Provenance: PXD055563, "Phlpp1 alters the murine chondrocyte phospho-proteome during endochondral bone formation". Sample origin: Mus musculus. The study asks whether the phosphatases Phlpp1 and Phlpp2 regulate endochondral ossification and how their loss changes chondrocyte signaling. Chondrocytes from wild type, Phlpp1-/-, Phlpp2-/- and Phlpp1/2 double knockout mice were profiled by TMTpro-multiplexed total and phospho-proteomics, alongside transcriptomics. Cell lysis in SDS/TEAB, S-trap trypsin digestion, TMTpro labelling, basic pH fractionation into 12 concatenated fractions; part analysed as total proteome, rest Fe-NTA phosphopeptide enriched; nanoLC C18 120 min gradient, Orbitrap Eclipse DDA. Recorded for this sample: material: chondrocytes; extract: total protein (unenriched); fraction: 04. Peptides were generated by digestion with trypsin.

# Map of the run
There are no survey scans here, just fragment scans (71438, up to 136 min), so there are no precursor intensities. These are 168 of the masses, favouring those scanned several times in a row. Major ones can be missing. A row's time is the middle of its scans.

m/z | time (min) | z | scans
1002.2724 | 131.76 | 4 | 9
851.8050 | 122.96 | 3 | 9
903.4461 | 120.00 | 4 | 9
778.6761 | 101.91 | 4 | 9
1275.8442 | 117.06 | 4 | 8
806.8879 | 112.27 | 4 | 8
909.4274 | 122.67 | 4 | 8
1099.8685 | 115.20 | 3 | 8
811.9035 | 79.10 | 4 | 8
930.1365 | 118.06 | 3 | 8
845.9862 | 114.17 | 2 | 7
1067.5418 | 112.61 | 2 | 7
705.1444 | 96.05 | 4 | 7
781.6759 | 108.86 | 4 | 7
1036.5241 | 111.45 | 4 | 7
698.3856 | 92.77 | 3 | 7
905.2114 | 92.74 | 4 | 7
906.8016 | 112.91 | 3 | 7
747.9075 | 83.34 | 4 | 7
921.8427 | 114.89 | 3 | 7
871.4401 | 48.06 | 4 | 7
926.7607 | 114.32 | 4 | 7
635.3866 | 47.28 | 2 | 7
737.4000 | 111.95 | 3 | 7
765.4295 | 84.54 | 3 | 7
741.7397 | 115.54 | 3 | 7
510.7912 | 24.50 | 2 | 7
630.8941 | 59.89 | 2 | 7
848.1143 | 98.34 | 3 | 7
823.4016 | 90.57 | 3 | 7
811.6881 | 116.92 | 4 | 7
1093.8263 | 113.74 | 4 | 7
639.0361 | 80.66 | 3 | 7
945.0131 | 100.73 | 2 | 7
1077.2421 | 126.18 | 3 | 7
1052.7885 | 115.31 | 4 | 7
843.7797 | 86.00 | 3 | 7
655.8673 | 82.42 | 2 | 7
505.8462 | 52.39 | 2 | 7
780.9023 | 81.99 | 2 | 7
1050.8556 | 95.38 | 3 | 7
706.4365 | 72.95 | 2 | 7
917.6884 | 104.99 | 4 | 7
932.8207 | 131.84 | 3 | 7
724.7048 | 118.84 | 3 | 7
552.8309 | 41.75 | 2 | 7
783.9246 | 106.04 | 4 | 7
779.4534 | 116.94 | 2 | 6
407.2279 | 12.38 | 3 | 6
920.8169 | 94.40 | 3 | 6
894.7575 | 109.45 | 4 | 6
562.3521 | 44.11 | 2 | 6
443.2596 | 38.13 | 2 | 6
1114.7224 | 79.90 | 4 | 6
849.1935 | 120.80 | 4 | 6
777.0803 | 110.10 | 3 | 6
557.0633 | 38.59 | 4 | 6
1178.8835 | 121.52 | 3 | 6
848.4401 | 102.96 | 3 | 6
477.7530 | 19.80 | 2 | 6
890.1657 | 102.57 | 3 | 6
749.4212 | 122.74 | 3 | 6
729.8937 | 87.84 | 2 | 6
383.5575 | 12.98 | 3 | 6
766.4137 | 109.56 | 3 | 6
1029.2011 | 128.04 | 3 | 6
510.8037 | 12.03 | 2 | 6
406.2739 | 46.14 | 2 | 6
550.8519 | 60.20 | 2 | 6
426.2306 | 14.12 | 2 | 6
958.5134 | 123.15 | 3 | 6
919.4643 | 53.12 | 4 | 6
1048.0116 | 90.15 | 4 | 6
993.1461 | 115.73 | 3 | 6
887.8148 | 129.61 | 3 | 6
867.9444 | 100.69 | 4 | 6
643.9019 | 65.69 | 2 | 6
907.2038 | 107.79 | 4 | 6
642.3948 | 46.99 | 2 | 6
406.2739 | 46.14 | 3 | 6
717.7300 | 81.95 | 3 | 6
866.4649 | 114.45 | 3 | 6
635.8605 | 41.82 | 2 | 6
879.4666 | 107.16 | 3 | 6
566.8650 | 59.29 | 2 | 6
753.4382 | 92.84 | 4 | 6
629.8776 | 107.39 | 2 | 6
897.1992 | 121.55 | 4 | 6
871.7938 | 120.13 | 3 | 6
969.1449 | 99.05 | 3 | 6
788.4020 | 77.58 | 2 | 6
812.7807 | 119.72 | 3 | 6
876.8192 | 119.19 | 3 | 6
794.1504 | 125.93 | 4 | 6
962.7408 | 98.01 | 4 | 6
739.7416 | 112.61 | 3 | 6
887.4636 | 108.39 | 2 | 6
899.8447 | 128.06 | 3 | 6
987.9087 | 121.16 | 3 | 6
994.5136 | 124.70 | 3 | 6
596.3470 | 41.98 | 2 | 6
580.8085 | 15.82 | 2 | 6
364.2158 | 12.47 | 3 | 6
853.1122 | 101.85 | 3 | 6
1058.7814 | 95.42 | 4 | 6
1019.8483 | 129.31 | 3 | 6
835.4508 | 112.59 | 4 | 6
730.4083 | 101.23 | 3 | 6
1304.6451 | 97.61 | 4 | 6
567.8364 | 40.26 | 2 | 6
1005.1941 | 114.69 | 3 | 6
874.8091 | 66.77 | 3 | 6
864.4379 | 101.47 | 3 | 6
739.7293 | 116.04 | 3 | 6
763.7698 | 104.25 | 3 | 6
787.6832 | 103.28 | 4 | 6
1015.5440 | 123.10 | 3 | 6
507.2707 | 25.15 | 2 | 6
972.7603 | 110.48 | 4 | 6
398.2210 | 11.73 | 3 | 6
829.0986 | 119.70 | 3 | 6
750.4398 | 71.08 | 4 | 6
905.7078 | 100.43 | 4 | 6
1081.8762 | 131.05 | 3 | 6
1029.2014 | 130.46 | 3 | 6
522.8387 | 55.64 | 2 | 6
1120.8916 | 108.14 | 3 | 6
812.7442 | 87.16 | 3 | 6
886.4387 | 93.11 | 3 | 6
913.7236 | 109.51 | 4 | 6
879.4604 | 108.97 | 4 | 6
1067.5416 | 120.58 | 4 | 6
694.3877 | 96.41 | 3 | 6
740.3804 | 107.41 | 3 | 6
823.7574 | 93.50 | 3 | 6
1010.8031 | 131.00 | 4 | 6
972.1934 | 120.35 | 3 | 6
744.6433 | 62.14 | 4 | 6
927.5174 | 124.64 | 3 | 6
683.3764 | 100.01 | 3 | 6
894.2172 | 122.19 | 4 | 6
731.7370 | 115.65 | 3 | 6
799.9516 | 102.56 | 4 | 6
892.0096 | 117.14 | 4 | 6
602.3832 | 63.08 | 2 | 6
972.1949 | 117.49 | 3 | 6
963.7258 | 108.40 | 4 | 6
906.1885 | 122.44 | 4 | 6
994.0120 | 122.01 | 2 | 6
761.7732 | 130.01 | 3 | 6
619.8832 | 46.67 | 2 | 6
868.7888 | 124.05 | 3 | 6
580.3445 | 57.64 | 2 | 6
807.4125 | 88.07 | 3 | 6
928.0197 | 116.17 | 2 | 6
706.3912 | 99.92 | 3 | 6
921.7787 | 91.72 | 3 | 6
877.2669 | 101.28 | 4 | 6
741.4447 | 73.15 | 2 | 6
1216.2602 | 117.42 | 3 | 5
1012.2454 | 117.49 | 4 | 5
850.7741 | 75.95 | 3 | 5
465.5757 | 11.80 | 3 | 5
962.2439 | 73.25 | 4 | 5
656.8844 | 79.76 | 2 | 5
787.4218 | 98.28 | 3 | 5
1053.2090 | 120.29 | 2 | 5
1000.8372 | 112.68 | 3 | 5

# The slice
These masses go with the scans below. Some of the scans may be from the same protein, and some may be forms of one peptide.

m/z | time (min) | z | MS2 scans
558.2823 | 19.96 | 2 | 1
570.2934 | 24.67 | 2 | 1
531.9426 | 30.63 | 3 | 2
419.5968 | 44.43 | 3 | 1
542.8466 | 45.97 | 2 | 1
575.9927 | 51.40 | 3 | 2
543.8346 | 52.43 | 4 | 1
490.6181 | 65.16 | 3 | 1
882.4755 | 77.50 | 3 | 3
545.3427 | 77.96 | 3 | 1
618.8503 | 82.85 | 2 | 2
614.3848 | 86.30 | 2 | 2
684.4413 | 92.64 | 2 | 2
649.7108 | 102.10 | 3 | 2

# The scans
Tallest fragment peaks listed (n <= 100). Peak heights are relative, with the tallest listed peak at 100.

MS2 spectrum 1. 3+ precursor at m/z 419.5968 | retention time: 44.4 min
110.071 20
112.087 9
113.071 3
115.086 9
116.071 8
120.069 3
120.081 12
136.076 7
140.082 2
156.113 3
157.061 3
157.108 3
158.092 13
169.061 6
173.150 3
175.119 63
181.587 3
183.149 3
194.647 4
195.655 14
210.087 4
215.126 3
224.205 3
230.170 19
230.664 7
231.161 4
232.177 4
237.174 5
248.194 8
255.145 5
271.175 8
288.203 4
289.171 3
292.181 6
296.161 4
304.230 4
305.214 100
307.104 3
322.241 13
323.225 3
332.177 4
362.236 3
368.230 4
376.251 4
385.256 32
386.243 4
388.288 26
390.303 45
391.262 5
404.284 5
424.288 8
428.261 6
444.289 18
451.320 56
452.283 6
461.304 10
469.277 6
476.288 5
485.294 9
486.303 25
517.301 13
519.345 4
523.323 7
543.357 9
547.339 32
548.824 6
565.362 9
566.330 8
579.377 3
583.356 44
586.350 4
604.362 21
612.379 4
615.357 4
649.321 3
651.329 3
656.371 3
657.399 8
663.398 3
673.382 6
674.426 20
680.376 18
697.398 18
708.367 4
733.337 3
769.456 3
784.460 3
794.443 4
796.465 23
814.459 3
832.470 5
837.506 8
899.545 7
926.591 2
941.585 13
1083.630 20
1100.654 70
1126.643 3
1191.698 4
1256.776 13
Matched peaks: 175.119 y(1) +R; 288.203 y(2) +L; 486.303 y(4) +PT; 583.356 y(5) +P; 292.181 y(5)(2+); 697.398 y(6) +N; 796.465 y(7) +V; 231.161 b(1)(2+) +(tmtpro)-R; 674.426 b(3) +VN; 386.243 b(4)(2+) +P; 485.294 b(6)(2+) +PT; 157.108 y(1)-18; 158.092 y(1)-17; 271.175 y(2)-17; 469.277 y(4)-17; 566.330 y(5)-17; 680.376 y(6)-17; 543.357 b(2)-17; 657.399 b(3)-17; 476.288 b(6)-18(2+); 1256.776 precursor; 296.161 int(PPT); 112.087 Imm-R-17; 305.214 tag ion
Putative peptide: (tmtpro)-RVNPPTLR (almost certain, 98%)

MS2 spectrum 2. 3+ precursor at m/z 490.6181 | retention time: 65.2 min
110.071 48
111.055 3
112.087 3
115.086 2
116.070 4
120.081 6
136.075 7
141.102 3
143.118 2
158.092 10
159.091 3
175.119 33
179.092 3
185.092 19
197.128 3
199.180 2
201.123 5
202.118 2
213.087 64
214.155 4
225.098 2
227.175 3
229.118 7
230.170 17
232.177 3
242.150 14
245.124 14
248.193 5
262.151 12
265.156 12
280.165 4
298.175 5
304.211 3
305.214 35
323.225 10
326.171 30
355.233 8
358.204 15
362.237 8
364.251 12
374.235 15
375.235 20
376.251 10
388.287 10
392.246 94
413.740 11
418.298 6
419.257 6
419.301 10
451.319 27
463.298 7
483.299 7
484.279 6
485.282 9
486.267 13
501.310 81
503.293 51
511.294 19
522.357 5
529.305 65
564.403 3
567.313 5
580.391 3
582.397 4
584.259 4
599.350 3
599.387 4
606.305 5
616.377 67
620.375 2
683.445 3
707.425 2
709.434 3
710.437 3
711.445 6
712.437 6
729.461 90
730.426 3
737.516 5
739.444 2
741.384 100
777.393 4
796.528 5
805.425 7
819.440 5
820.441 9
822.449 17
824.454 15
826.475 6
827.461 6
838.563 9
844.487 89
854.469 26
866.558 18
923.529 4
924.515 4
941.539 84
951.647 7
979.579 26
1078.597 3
Matched peaks: 175.119 y(1) +R; 262.151 y(2) +S; 375.235 y(3) +L; 503.293 y(4) +Q; 616.377 y(5) +L; 729.461 y(6) +L; 844.487 y(7) +D; 941.539 y(8) +P; 1078.597 y(9) +H; 392.246 b(1) +(tmtpro)-S; 529.305 b(2) +H; 265.156 b(2)(2+); 741.384 b(4) +PD; 854.469 b(5) +L; 484.279 b(6)(2+) +L; 158.092 y(1)-17; 245.124 y(2)-17; 358.204 y(3)-17; 485.282 y(4)-18; 486.267 y(4)-17; 599.350 y(5)-17; 711.445 y(6)-18; 712.437 y(6)-17; 826.475 y(7)-18; 827.461 y(7)-17; 413.740 y(7)-18(2+); 923.529 y(8)-18; 924.515 y(8)-17; 511.294 b(2)-18; 364.251 a(1); 501.310 a(2); 185.092 int(PD-28); 199.180 int(LL-28); 201.123 int(LS); 213.087 int(PD); 214.155 int(LQ-28); 227.175 int(LL); 229.118 int(DL); 242.150 int(LQ); 326.171 int(PDL); 355.233 int(LLQ); 567.313 int(PDLLQ); 110.071 Imm-H; 112.087 Imm-R-17; 305.214 tag ion
Putative peptide: (tmtpro)-SHPDLLQLSR (almost certain, 99%)

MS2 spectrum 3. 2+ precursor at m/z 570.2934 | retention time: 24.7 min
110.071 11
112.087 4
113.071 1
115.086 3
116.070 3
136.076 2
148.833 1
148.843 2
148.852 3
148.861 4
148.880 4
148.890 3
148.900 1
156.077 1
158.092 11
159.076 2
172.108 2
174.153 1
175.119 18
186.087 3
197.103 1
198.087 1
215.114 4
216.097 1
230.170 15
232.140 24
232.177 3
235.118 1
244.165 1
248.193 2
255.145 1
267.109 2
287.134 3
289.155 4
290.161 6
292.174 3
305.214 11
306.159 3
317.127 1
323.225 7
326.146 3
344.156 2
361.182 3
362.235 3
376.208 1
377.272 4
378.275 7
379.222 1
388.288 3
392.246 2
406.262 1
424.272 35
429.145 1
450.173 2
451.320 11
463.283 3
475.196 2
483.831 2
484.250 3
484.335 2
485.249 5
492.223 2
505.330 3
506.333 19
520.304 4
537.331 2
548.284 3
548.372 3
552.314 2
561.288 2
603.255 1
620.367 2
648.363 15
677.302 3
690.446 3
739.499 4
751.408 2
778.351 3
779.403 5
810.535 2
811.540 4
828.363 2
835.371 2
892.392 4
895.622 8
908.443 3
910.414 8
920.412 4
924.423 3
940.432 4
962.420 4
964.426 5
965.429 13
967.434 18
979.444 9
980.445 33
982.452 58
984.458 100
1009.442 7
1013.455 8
Matched peaks: 175.119 y(1) +R; 232.140 y(2) +G; 361.182 y(3) +E; 492.223 y(4) +M; 677.302 y(6) +GQ; 778.351 y(7) +T; 362.235 b(1) +(tmtpro)-G; 463.283 b(2) +T; 520.304 b(3) +G; 648.363 b(4) +Q; 779.403 b(5) +M; 908.443 b(6) +E; 158.092 y(1)-17; 215.114 y(2)-17; 344.156 y(3)-17; 475.196 y(4)-17; 603.255 y(5)-17; 620.367 a(4); 751.408 a(5); 561.288 precursor-18(2+); 112.087 Imm-R-17; 305.214 tag ion
Putative peptide: (tmtpro)-GTGQMEGR (almost certain, 99%)

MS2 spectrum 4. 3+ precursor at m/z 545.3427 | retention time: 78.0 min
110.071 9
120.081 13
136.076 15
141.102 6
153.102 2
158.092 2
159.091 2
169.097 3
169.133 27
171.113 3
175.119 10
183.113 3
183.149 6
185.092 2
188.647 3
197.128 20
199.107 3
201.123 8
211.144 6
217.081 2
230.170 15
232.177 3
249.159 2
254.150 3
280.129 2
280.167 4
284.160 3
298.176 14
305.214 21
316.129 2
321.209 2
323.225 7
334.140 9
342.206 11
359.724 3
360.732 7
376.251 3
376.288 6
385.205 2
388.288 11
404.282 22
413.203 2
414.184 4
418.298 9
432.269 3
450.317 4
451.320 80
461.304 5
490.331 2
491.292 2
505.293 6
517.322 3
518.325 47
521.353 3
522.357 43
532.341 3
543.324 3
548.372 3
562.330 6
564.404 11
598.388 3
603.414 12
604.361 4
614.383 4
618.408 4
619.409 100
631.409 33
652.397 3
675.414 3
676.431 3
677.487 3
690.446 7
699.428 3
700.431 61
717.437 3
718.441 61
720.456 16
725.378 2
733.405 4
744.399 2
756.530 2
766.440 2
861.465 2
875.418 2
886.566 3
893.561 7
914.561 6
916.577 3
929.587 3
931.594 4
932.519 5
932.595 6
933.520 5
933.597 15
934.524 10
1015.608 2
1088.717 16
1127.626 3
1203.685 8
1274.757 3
Matched peaks: 451.320 y(1) +K(tmtpro); 522.357 y(2) +A; 619.409 y(3) +P; 720.456 y(4) +T; 360.732 y(4)(2+); 916.577 y(6) +PV; 404.282 b(1) +(tmtpro)-V; 518.325 b(2) +N; 631.409 b(3) +L; 718.441 b(4) +S; 914.561 b(6) +PV; 1015.608 b(7) +T; 614.383 b(3)-17; 700.431 b(4)-18; 376.288 a(1); 490.331 a(2); 603.414 a(3); 690.446 a(4); 886.566 a(6); 141.102 int(PA-28); 169.097 int(PA); 169.133 int(PV-28); 171.113 int(TP-28); 183.113 int(LS-18); 185.092 int(SP); 197.128 int(PV); 199.107 int(TP); 201.123 int(LS); 280.167 int(LSP-18); 284.160 int(SPV); 298.176 int(LSP); 385.205 int(SPVT); 305.214 tag ion
Putative peptide: (tmtpro)-VNLSPVTPAK(tmtpro) (almost certain, 99%)

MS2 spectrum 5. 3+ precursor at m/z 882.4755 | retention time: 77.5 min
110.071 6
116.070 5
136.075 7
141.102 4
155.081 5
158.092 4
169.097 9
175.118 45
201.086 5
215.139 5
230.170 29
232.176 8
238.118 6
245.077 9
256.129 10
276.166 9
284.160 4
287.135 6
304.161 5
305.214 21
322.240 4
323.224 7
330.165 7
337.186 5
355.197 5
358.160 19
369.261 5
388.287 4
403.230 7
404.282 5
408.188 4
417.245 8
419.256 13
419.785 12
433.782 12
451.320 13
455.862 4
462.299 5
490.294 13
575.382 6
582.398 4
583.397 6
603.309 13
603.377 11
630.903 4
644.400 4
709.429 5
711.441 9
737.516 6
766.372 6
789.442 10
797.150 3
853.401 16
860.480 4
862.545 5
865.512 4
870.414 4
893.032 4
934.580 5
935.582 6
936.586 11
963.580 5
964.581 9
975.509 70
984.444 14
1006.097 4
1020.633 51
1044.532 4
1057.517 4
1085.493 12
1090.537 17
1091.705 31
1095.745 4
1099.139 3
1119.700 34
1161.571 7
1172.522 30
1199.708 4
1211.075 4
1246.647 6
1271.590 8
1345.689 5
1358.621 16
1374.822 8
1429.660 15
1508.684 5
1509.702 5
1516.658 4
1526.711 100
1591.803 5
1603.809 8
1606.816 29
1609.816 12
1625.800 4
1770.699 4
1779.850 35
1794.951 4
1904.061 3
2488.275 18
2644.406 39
Matched peaks: 175.118 y(1) +R; 304.161 y(2) +E; 417.245 y(3) +L; 603.309 y(5) +GE; 766.372 y(6) +Y; 853.401 y(7) +S; 984.444 y(8) +M; 1085.493 y(9) +T; 1172.522 y(10) +S; 1271.590 y(11) +V; 1358.621 y(12) +S; 1429.660 y(13) +A; 1526.711 y(14) +P; 1779.850 y(17) +PGV; 737.516 b(1) +(tmtpro)-K(tmtpro); 369.261 b(1)(2+); 433.782 b(2)(2+) +E; 1020.633 b(4) +PG; 1119.700 b(5) +V; 644.400 b(7)(2+) +PA; 1374.822 b(8) +S; 158.092 y(1)-17; 287.135 y(2)-17; 1091.705 a(5); 141.102 int(PA-28); 155.081 int(PG); 169.097 int(PA); 238.118 int(PAS-18); 256.129 int(PAS); 355.197 int(VPAS); 136.075 Imm-Y; 305.214 tag ion
Putative peptide: (tmtpro)-K(tmtpro)EPGVPASVSTMSYGELER (almost certain, 99%)

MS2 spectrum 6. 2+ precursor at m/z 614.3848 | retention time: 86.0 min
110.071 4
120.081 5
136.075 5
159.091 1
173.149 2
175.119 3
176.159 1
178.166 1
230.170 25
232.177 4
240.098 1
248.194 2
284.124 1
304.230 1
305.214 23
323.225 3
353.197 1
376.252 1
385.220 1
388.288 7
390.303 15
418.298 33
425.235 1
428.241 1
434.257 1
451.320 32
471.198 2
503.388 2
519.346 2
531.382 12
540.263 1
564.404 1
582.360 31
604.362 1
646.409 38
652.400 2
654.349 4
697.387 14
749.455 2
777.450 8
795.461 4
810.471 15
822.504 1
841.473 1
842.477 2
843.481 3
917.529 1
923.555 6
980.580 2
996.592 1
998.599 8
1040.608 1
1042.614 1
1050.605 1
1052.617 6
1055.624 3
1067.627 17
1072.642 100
Matched peaks: -
Putative peptide: unknown

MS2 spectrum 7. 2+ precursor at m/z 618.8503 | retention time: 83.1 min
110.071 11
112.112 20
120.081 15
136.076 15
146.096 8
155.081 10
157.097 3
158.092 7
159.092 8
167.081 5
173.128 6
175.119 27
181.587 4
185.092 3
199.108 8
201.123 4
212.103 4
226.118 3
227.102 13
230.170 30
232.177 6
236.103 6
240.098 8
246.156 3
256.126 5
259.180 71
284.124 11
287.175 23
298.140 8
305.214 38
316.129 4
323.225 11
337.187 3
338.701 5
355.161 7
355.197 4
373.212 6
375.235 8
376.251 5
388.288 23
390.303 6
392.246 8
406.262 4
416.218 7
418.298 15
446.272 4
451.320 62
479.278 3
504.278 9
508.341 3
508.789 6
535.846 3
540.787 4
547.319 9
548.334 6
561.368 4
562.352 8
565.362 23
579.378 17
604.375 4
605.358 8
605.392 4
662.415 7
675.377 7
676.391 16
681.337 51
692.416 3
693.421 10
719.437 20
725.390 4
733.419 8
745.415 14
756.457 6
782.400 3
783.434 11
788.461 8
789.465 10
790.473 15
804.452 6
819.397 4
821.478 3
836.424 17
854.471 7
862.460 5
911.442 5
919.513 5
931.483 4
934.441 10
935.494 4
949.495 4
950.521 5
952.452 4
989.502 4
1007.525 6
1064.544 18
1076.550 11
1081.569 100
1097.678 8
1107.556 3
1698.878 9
Matched peaks: 175.119 y(1) +R; 375.235 y(3) +SL; 504.278 y(4) +E; 819.397 y(6) +WE; 418.298 b(1) +(tmtpro)-L; 604.375 b(2) +W; 733.419 b(3) +E; 862.460 b(4) +E; 949.495 b(5) +S; 158.092 y(1)-17; 931.483 b(5)-18; 390.303 a(1); 159.092 Imm-W; 305.214 tag ion
Putative peptide: (tmtpro)-LWEESLR (highly likely, 90%)

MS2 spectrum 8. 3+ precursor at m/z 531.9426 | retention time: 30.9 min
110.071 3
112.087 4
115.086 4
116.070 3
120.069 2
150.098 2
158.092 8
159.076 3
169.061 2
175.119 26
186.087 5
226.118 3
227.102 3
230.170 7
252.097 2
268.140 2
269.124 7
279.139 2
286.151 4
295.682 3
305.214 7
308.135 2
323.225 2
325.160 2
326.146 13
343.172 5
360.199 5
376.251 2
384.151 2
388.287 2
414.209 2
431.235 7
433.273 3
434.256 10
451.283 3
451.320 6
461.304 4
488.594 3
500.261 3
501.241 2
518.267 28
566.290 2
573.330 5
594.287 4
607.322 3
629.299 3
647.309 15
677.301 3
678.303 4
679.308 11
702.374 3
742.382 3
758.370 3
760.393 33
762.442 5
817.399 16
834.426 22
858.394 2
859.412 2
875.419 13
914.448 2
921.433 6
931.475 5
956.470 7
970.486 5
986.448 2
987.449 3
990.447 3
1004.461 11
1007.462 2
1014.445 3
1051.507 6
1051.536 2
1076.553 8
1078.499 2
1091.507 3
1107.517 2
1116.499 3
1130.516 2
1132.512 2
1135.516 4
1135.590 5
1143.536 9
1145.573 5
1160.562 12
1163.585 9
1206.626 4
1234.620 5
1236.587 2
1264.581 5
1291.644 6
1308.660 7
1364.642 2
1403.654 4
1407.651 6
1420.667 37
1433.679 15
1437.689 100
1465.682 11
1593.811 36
Matched peaks: 175.119 y(1) +R; 360.199 y(3) +GQ; 431.235 y(4) +A; 518.267 y(5) +S; 647.309 y(6) +E; 760.393 y(7) +L; 875.419 y(8) +D; 1004.461 y(9) +E; 1160.562 y(10) +R; 434.256 b(1) +(tmtpro)-E; 295.682 b(2)(2+) +R; 834.426 b(4) +ED; 1076.553 b(6) +LE; 1163.585 b(7) +S; 1234.620 b(8) +A; 1291.644 b(9) +G; 158.092 y(1)-17; 286.151 y(2)-17; 343.172 y(3)-17; 414.209 y(4)-17; 500.261 y(5)-18; 501.241 y(5)-17; 629.299 y(6)-18; 742.382 y(7)-18; 858.394 y(8)-17; 986.448 y(9)-18; 1143.536 y(10)-17; 573.330 b(2)-17; 702.374 b(3)-17; 817.399 b(4)-17; 1145.573 b(7)-18; 1135.590 a(7); 1206.626 a(8); 1593.811 precursor; 159.076 int(SA); 186.087 int(GQ); 112.087 Imm-R-17; 305.214 tag ion
Putative peptide: (tmtpro)-EREDLESAGQR (almost certain, 99%)

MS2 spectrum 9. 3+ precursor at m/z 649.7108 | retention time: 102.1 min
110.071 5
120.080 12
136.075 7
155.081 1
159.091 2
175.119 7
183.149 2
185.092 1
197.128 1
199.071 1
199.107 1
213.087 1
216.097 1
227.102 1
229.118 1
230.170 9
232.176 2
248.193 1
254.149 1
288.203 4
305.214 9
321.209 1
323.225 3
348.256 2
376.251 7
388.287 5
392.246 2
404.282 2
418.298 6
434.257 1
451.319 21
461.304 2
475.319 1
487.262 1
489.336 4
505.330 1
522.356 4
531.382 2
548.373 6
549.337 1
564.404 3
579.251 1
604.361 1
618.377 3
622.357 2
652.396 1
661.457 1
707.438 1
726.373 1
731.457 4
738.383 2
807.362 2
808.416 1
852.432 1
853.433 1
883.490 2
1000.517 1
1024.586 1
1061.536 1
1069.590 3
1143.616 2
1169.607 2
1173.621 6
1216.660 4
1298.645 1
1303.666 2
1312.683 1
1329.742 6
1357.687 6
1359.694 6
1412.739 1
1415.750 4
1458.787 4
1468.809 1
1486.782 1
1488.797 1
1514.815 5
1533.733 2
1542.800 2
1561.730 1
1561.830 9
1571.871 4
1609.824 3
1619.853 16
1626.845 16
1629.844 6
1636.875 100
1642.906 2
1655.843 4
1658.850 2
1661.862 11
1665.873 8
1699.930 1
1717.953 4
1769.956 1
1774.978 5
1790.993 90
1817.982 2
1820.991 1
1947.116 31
Matched peaks: -
Putative peptide: none found

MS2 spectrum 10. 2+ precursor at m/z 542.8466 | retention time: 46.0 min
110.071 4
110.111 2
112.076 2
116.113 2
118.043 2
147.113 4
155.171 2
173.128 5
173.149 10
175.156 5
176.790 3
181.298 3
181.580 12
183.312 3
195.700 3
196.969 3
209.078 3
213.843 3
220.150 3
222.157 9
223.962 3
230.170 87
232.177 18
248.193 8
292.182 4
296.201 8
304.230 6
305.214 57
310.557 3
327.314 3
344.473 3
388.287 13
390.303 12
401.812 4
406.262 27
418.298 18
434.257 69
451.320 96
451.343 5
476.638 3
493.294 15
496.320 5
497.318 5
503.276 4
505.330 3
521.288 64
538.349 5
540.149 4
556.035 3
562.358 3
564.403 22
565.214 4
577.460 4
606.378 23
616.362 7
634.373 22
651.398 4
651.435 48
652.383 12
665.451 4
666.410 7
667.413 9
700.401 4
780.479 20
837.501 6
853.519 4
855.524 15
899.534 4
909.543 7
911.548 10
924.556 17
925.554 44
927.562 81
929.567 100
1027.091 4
Matched peaks: -
Putative peptide: not identified

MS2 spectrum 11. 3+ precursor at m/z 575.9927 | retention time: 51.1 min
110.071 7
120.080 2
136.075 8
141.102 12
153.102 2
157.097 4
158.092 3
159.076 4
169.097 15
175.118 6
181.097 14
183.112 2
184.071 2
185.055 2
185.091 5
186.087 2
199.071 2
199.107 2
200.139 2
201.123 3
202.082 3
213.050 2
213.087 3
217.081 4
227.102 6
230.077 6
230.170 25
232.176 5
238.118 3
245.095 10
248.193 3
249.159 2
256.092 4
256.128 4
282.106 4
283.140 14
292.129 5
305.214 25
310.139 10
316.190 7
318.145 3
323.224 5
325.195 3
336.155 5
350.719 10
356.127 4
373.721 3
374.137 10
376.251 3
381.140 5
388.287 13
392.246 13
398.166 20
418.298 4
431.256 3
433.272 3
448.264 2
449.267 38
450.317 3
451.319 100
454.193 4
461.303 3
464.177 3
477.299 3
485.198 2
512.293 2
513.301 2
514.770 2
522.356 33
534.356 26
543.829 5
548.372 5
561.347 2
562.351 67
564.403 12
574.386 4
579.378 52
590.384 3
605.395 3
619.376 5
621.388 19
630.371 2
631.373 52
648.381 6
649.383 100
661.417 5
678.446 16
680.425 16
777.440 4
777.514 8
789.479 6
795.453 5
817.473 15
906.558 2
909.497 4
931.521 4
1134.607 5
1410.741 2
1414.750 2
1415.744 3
Matched peaks: 451.319 y(1) +K(tmtpro); 522.356 y(2) +A; 579.378 y(3) +G; 680.425 y(4) +T; 795.453 y(5) +D; 909.497 y(6) +N; 392.246 b(1) +(tmtpro)-S; 449.267 b(2) +G; 562.351 b(3) +L; 649.383 b(4) +S; 817.473 b(6) +PA; 931.521 b(7) +N; 777.440 y(5)-18; 431.256 b(2)-18; 631.373 b(4)-18; 534.356 a(3); 621.388 a(4); 789.479 a(6); 141.102 int(PA-28); 157.097 int(SP-28); 158.092 int(AN-28); 159.076 int(TG); 169.097 int(PA); 183.112 int(LS-18); 185.091 int(SP); 186.087 int(AN); 199.071 int(DT-18); 201.123 int(LS); 202.082 int(ND-28); 217.081 int(DT); 230.077 int(ND); 238.118 int(SPA-18); 256.128 int(SPA); 283.140 int(PAN); 398.166 int(PAND); 305.214 tag ion
Putative peptide: (tmtpro)-SGLSPANDTGAK(tmtpro) (almost certain, 99%)

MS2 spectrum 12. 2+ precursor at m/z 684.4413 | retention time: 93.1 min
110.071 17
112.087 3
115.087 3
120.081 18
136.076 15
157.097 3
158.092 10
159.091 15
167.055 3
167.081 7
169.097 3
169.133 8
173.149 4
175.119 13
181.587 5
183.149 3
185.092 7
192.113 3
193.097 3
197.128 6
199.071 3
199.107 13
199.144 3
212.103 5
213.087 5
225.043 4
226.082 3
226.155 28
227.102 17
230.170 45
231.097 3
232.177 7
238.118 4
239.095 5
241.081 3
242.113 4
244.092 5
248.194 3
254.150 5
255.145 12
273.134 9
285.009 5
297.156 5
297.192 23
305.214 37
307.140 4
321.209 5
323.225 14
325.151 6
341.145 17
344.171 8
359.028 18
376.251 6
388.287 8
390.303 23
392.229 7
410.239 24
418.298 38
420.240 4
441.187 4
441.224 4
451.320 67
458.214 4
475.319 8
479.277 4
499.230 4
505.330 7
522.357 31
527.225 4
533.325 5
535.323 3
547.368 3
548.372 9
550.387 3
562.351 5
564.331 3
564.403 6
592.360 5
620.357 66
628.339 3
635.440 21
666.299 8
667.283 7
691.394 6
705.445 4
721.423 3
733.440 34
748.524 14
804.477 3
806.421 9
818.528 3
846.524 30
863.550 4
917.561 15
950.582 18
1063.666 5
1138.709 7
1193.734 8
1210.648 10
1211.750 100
Matched peaks: 451.320 y(1) +K(tmtpro); 522.357 y(2) +A; 635.440 y(3) +L; 748.524 y(4) +I; 863.550 y(5) +D; 950.582 y(6) +S; 418.298 b(1) +(tmtpro)-I; 505.330 b(2) +S; 620.357 b(3) +D; 733.440 b(4) +I; 846.524 b(5) +L; 917.561 b(6) +A; 390.303 a(1); 592.360 a(3); 705.445 a(4); 818.528 a(5); 305.214 tag ion
Putative peptide: (tmtpro)-ISDILAK(tmtpro) (about even, 45%); else (tmtpro)-ISDLLAK(tmtpro) (about even, 45%); else (tmtpro)-LSDLIAK(tmtpro) (less likely, 5%)
The I/L forms fit the peaks equally well.

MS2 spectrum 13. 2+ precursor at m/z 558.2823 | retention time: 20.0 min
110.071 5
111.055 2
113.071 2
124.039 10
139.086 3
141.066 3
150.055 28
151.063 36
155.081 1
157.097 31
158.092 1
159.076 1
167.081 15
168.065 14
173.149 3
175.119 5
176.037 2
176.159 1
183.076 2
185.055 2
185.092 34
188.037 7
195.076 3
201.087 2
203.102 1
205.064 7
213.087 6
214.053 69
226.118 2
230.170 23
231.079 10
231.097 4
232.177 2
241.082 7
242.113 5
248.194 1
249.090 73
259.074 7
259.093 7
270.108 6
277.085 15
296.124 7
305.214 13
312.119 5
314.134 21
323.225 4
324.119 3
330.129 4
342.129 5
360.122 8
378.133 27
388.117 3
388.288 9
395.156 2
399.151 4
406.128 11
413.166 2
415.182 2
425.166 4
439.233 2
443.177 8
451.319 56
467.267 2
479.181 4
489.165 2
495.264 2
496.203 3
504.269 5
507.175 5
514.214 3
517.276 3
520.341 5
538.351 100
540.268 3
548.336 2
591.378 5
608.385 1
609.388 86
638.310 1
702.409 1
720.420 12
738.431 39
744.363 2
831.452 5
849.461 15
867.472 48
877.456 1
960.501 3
Matched peaks: 451.319 y(1) +K(tmtpro); 538.351 y(2) +S; 609.388 y(3) +A; 738.431 y(4) +E; 867.472 y(5) +E; 249.090 b(2) +TM(ox); 378.133 b(3) +E; 507.175 b(4) +E; 520.341 y(2)-18; 591.378 y(3)-18; 720.420 y(4)-18; 849.461 y(5)-18; 185.092 b(2)-64; 231.079 b(2)-18; 314.134 b(3)-64; 360.122 b(3)-18; 443.177 b(4)-64; 489.165 b(4)-18; 514.214 b(5)-64; 479.181 a(4); 141.066 int(AS-18); 159.076 int(AS); 183.076 int(EA-18); 201.087 int(EA); 231.097 int(EE-28); 241.082 int(EE-18); 259.074 int(M(ox)E-18); 259.093 int(EE); 277.085 int(M(ox)E); 312.119 int(EEA-18); 330.129 int(EEA); 388.117 int(M(ox)EE-18); 406.128 int(M(ox)EE); 305.214 tag ion
Putative peptide: TM(ox)EEASK(tmtpro) (almost certain, 99%)

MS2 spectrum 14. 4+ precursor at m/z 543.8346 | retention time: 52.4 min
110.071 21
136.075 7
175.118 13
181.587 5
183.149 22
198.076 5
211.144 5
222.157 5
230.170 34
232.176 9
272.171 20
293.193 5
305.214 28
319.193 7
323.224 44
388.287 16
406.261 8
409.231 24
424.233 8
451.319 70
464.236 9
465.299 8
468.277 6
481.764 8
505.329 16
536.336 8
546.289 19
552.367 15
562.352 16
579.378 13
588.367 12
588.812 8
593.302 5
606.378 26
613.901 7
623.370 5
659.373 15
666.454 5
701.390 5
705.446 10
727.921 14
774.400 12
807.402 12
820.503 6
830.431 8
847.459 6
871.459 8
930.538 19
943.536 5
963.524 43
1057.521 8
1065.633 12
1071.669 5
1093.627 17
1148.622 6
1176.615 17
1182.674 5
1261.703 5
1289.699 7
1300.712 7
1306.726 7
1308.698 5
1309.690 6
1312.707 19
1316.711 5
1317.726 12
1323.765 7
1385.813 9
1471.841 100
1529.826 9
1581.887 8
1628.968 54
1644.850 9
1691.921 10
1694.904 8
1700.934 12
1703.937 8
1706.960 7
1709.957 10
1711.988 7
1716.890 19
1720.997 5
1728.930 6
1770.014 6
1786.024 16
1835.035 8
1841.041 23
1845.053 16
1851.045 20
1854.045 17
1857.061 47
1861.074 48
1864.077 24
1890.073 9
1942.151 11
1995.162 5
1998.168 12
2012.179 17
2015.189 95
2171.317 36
Matched peaks: 451.319 y(1) +K(tmtpro); 613.901 y(5)(2+); 847.459 b(4); 424.233 b(4)(2+); 1176.615 b(7) +VTE; 588.812 b(7)(2+); 1289.699 b(8) +L; 701.390 b(3)-17; 830.431 b(4)-17; 1148.622 a(7); 1261.703 a(8); 305.214 tag ion
Putative peptide: (tmtpro)-REQEVTELK(tmtpro)K(tmtpro) (highly likely, 90%)

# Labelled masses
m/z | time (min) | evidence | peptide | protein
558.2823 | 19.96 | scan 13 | TM(ox)EEASK(tmtpro) | Nmt1
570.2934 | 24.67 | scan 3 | (tmtpro)-GTGQMEGR | G3bp2
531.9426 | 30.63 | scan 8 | (tmtpro)-EREDLESAGQR | Cracd
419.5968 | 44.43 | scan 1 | (tmtpro)-RVNPPTLR | Inf2
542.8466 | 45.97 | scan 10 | unassigned | -
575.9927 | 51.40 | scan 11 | (tmtpro)-SGLSPANDTGAK(tmtpro) | Nmt1
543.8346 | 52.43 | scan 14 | (tmtpro)-REQEVTELK(tmtpro)K(tmtpro) | Myh14
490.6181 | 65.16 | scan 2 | (tmtpro)-SHPDLLQLSR | Inf2
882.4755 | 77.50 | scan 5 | (tmtpro)-K(tmtpro)EPGVPASVSTMSYGELER | Myh14
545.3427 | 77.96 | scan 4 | (tmtpro)-VNLSPVTPAK(tmtpro) | Cracd
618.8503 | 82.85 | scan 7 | (tmtpro)-LWEESLR | Cracd
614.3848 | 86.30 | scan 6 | unassigned | -
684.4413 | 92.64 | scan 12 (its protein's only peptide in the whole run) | (tmtpro)-ISDILAK(tmtpro) (I or L uncertain) | Cmss1 (rests on one peptide)
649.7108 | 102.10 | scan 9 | unassigned | -

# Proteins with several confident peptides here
- Scans 1 and 2: 2 peptides of Inverted formin-2 (Inf2, Q0GNC1). These scans cover residues 591-598 and 844-853 of its 1273 residues.
- Scans 4, 7 and 8: 3 peptides of Capping protein-inhibiting regulator of actin dynamics (Cracd, Q5PR69). These scans cover residues 260-266, 523-533 and 633-642 of its 1291 residues.
- Scans 5 and 14: 2 peptides of Myosin-14 (Myh14, Q6URW6). These scans cover residues 222-240 and 1193-1202 of its 2000 residues.
- Scans 11 and 13: 2 peptides of Glycylpeptide N-tetradecanoyltransferase 1 (Nmt1, O70310). These scans cover residues 44-55 and 108-114 of its 496 residues.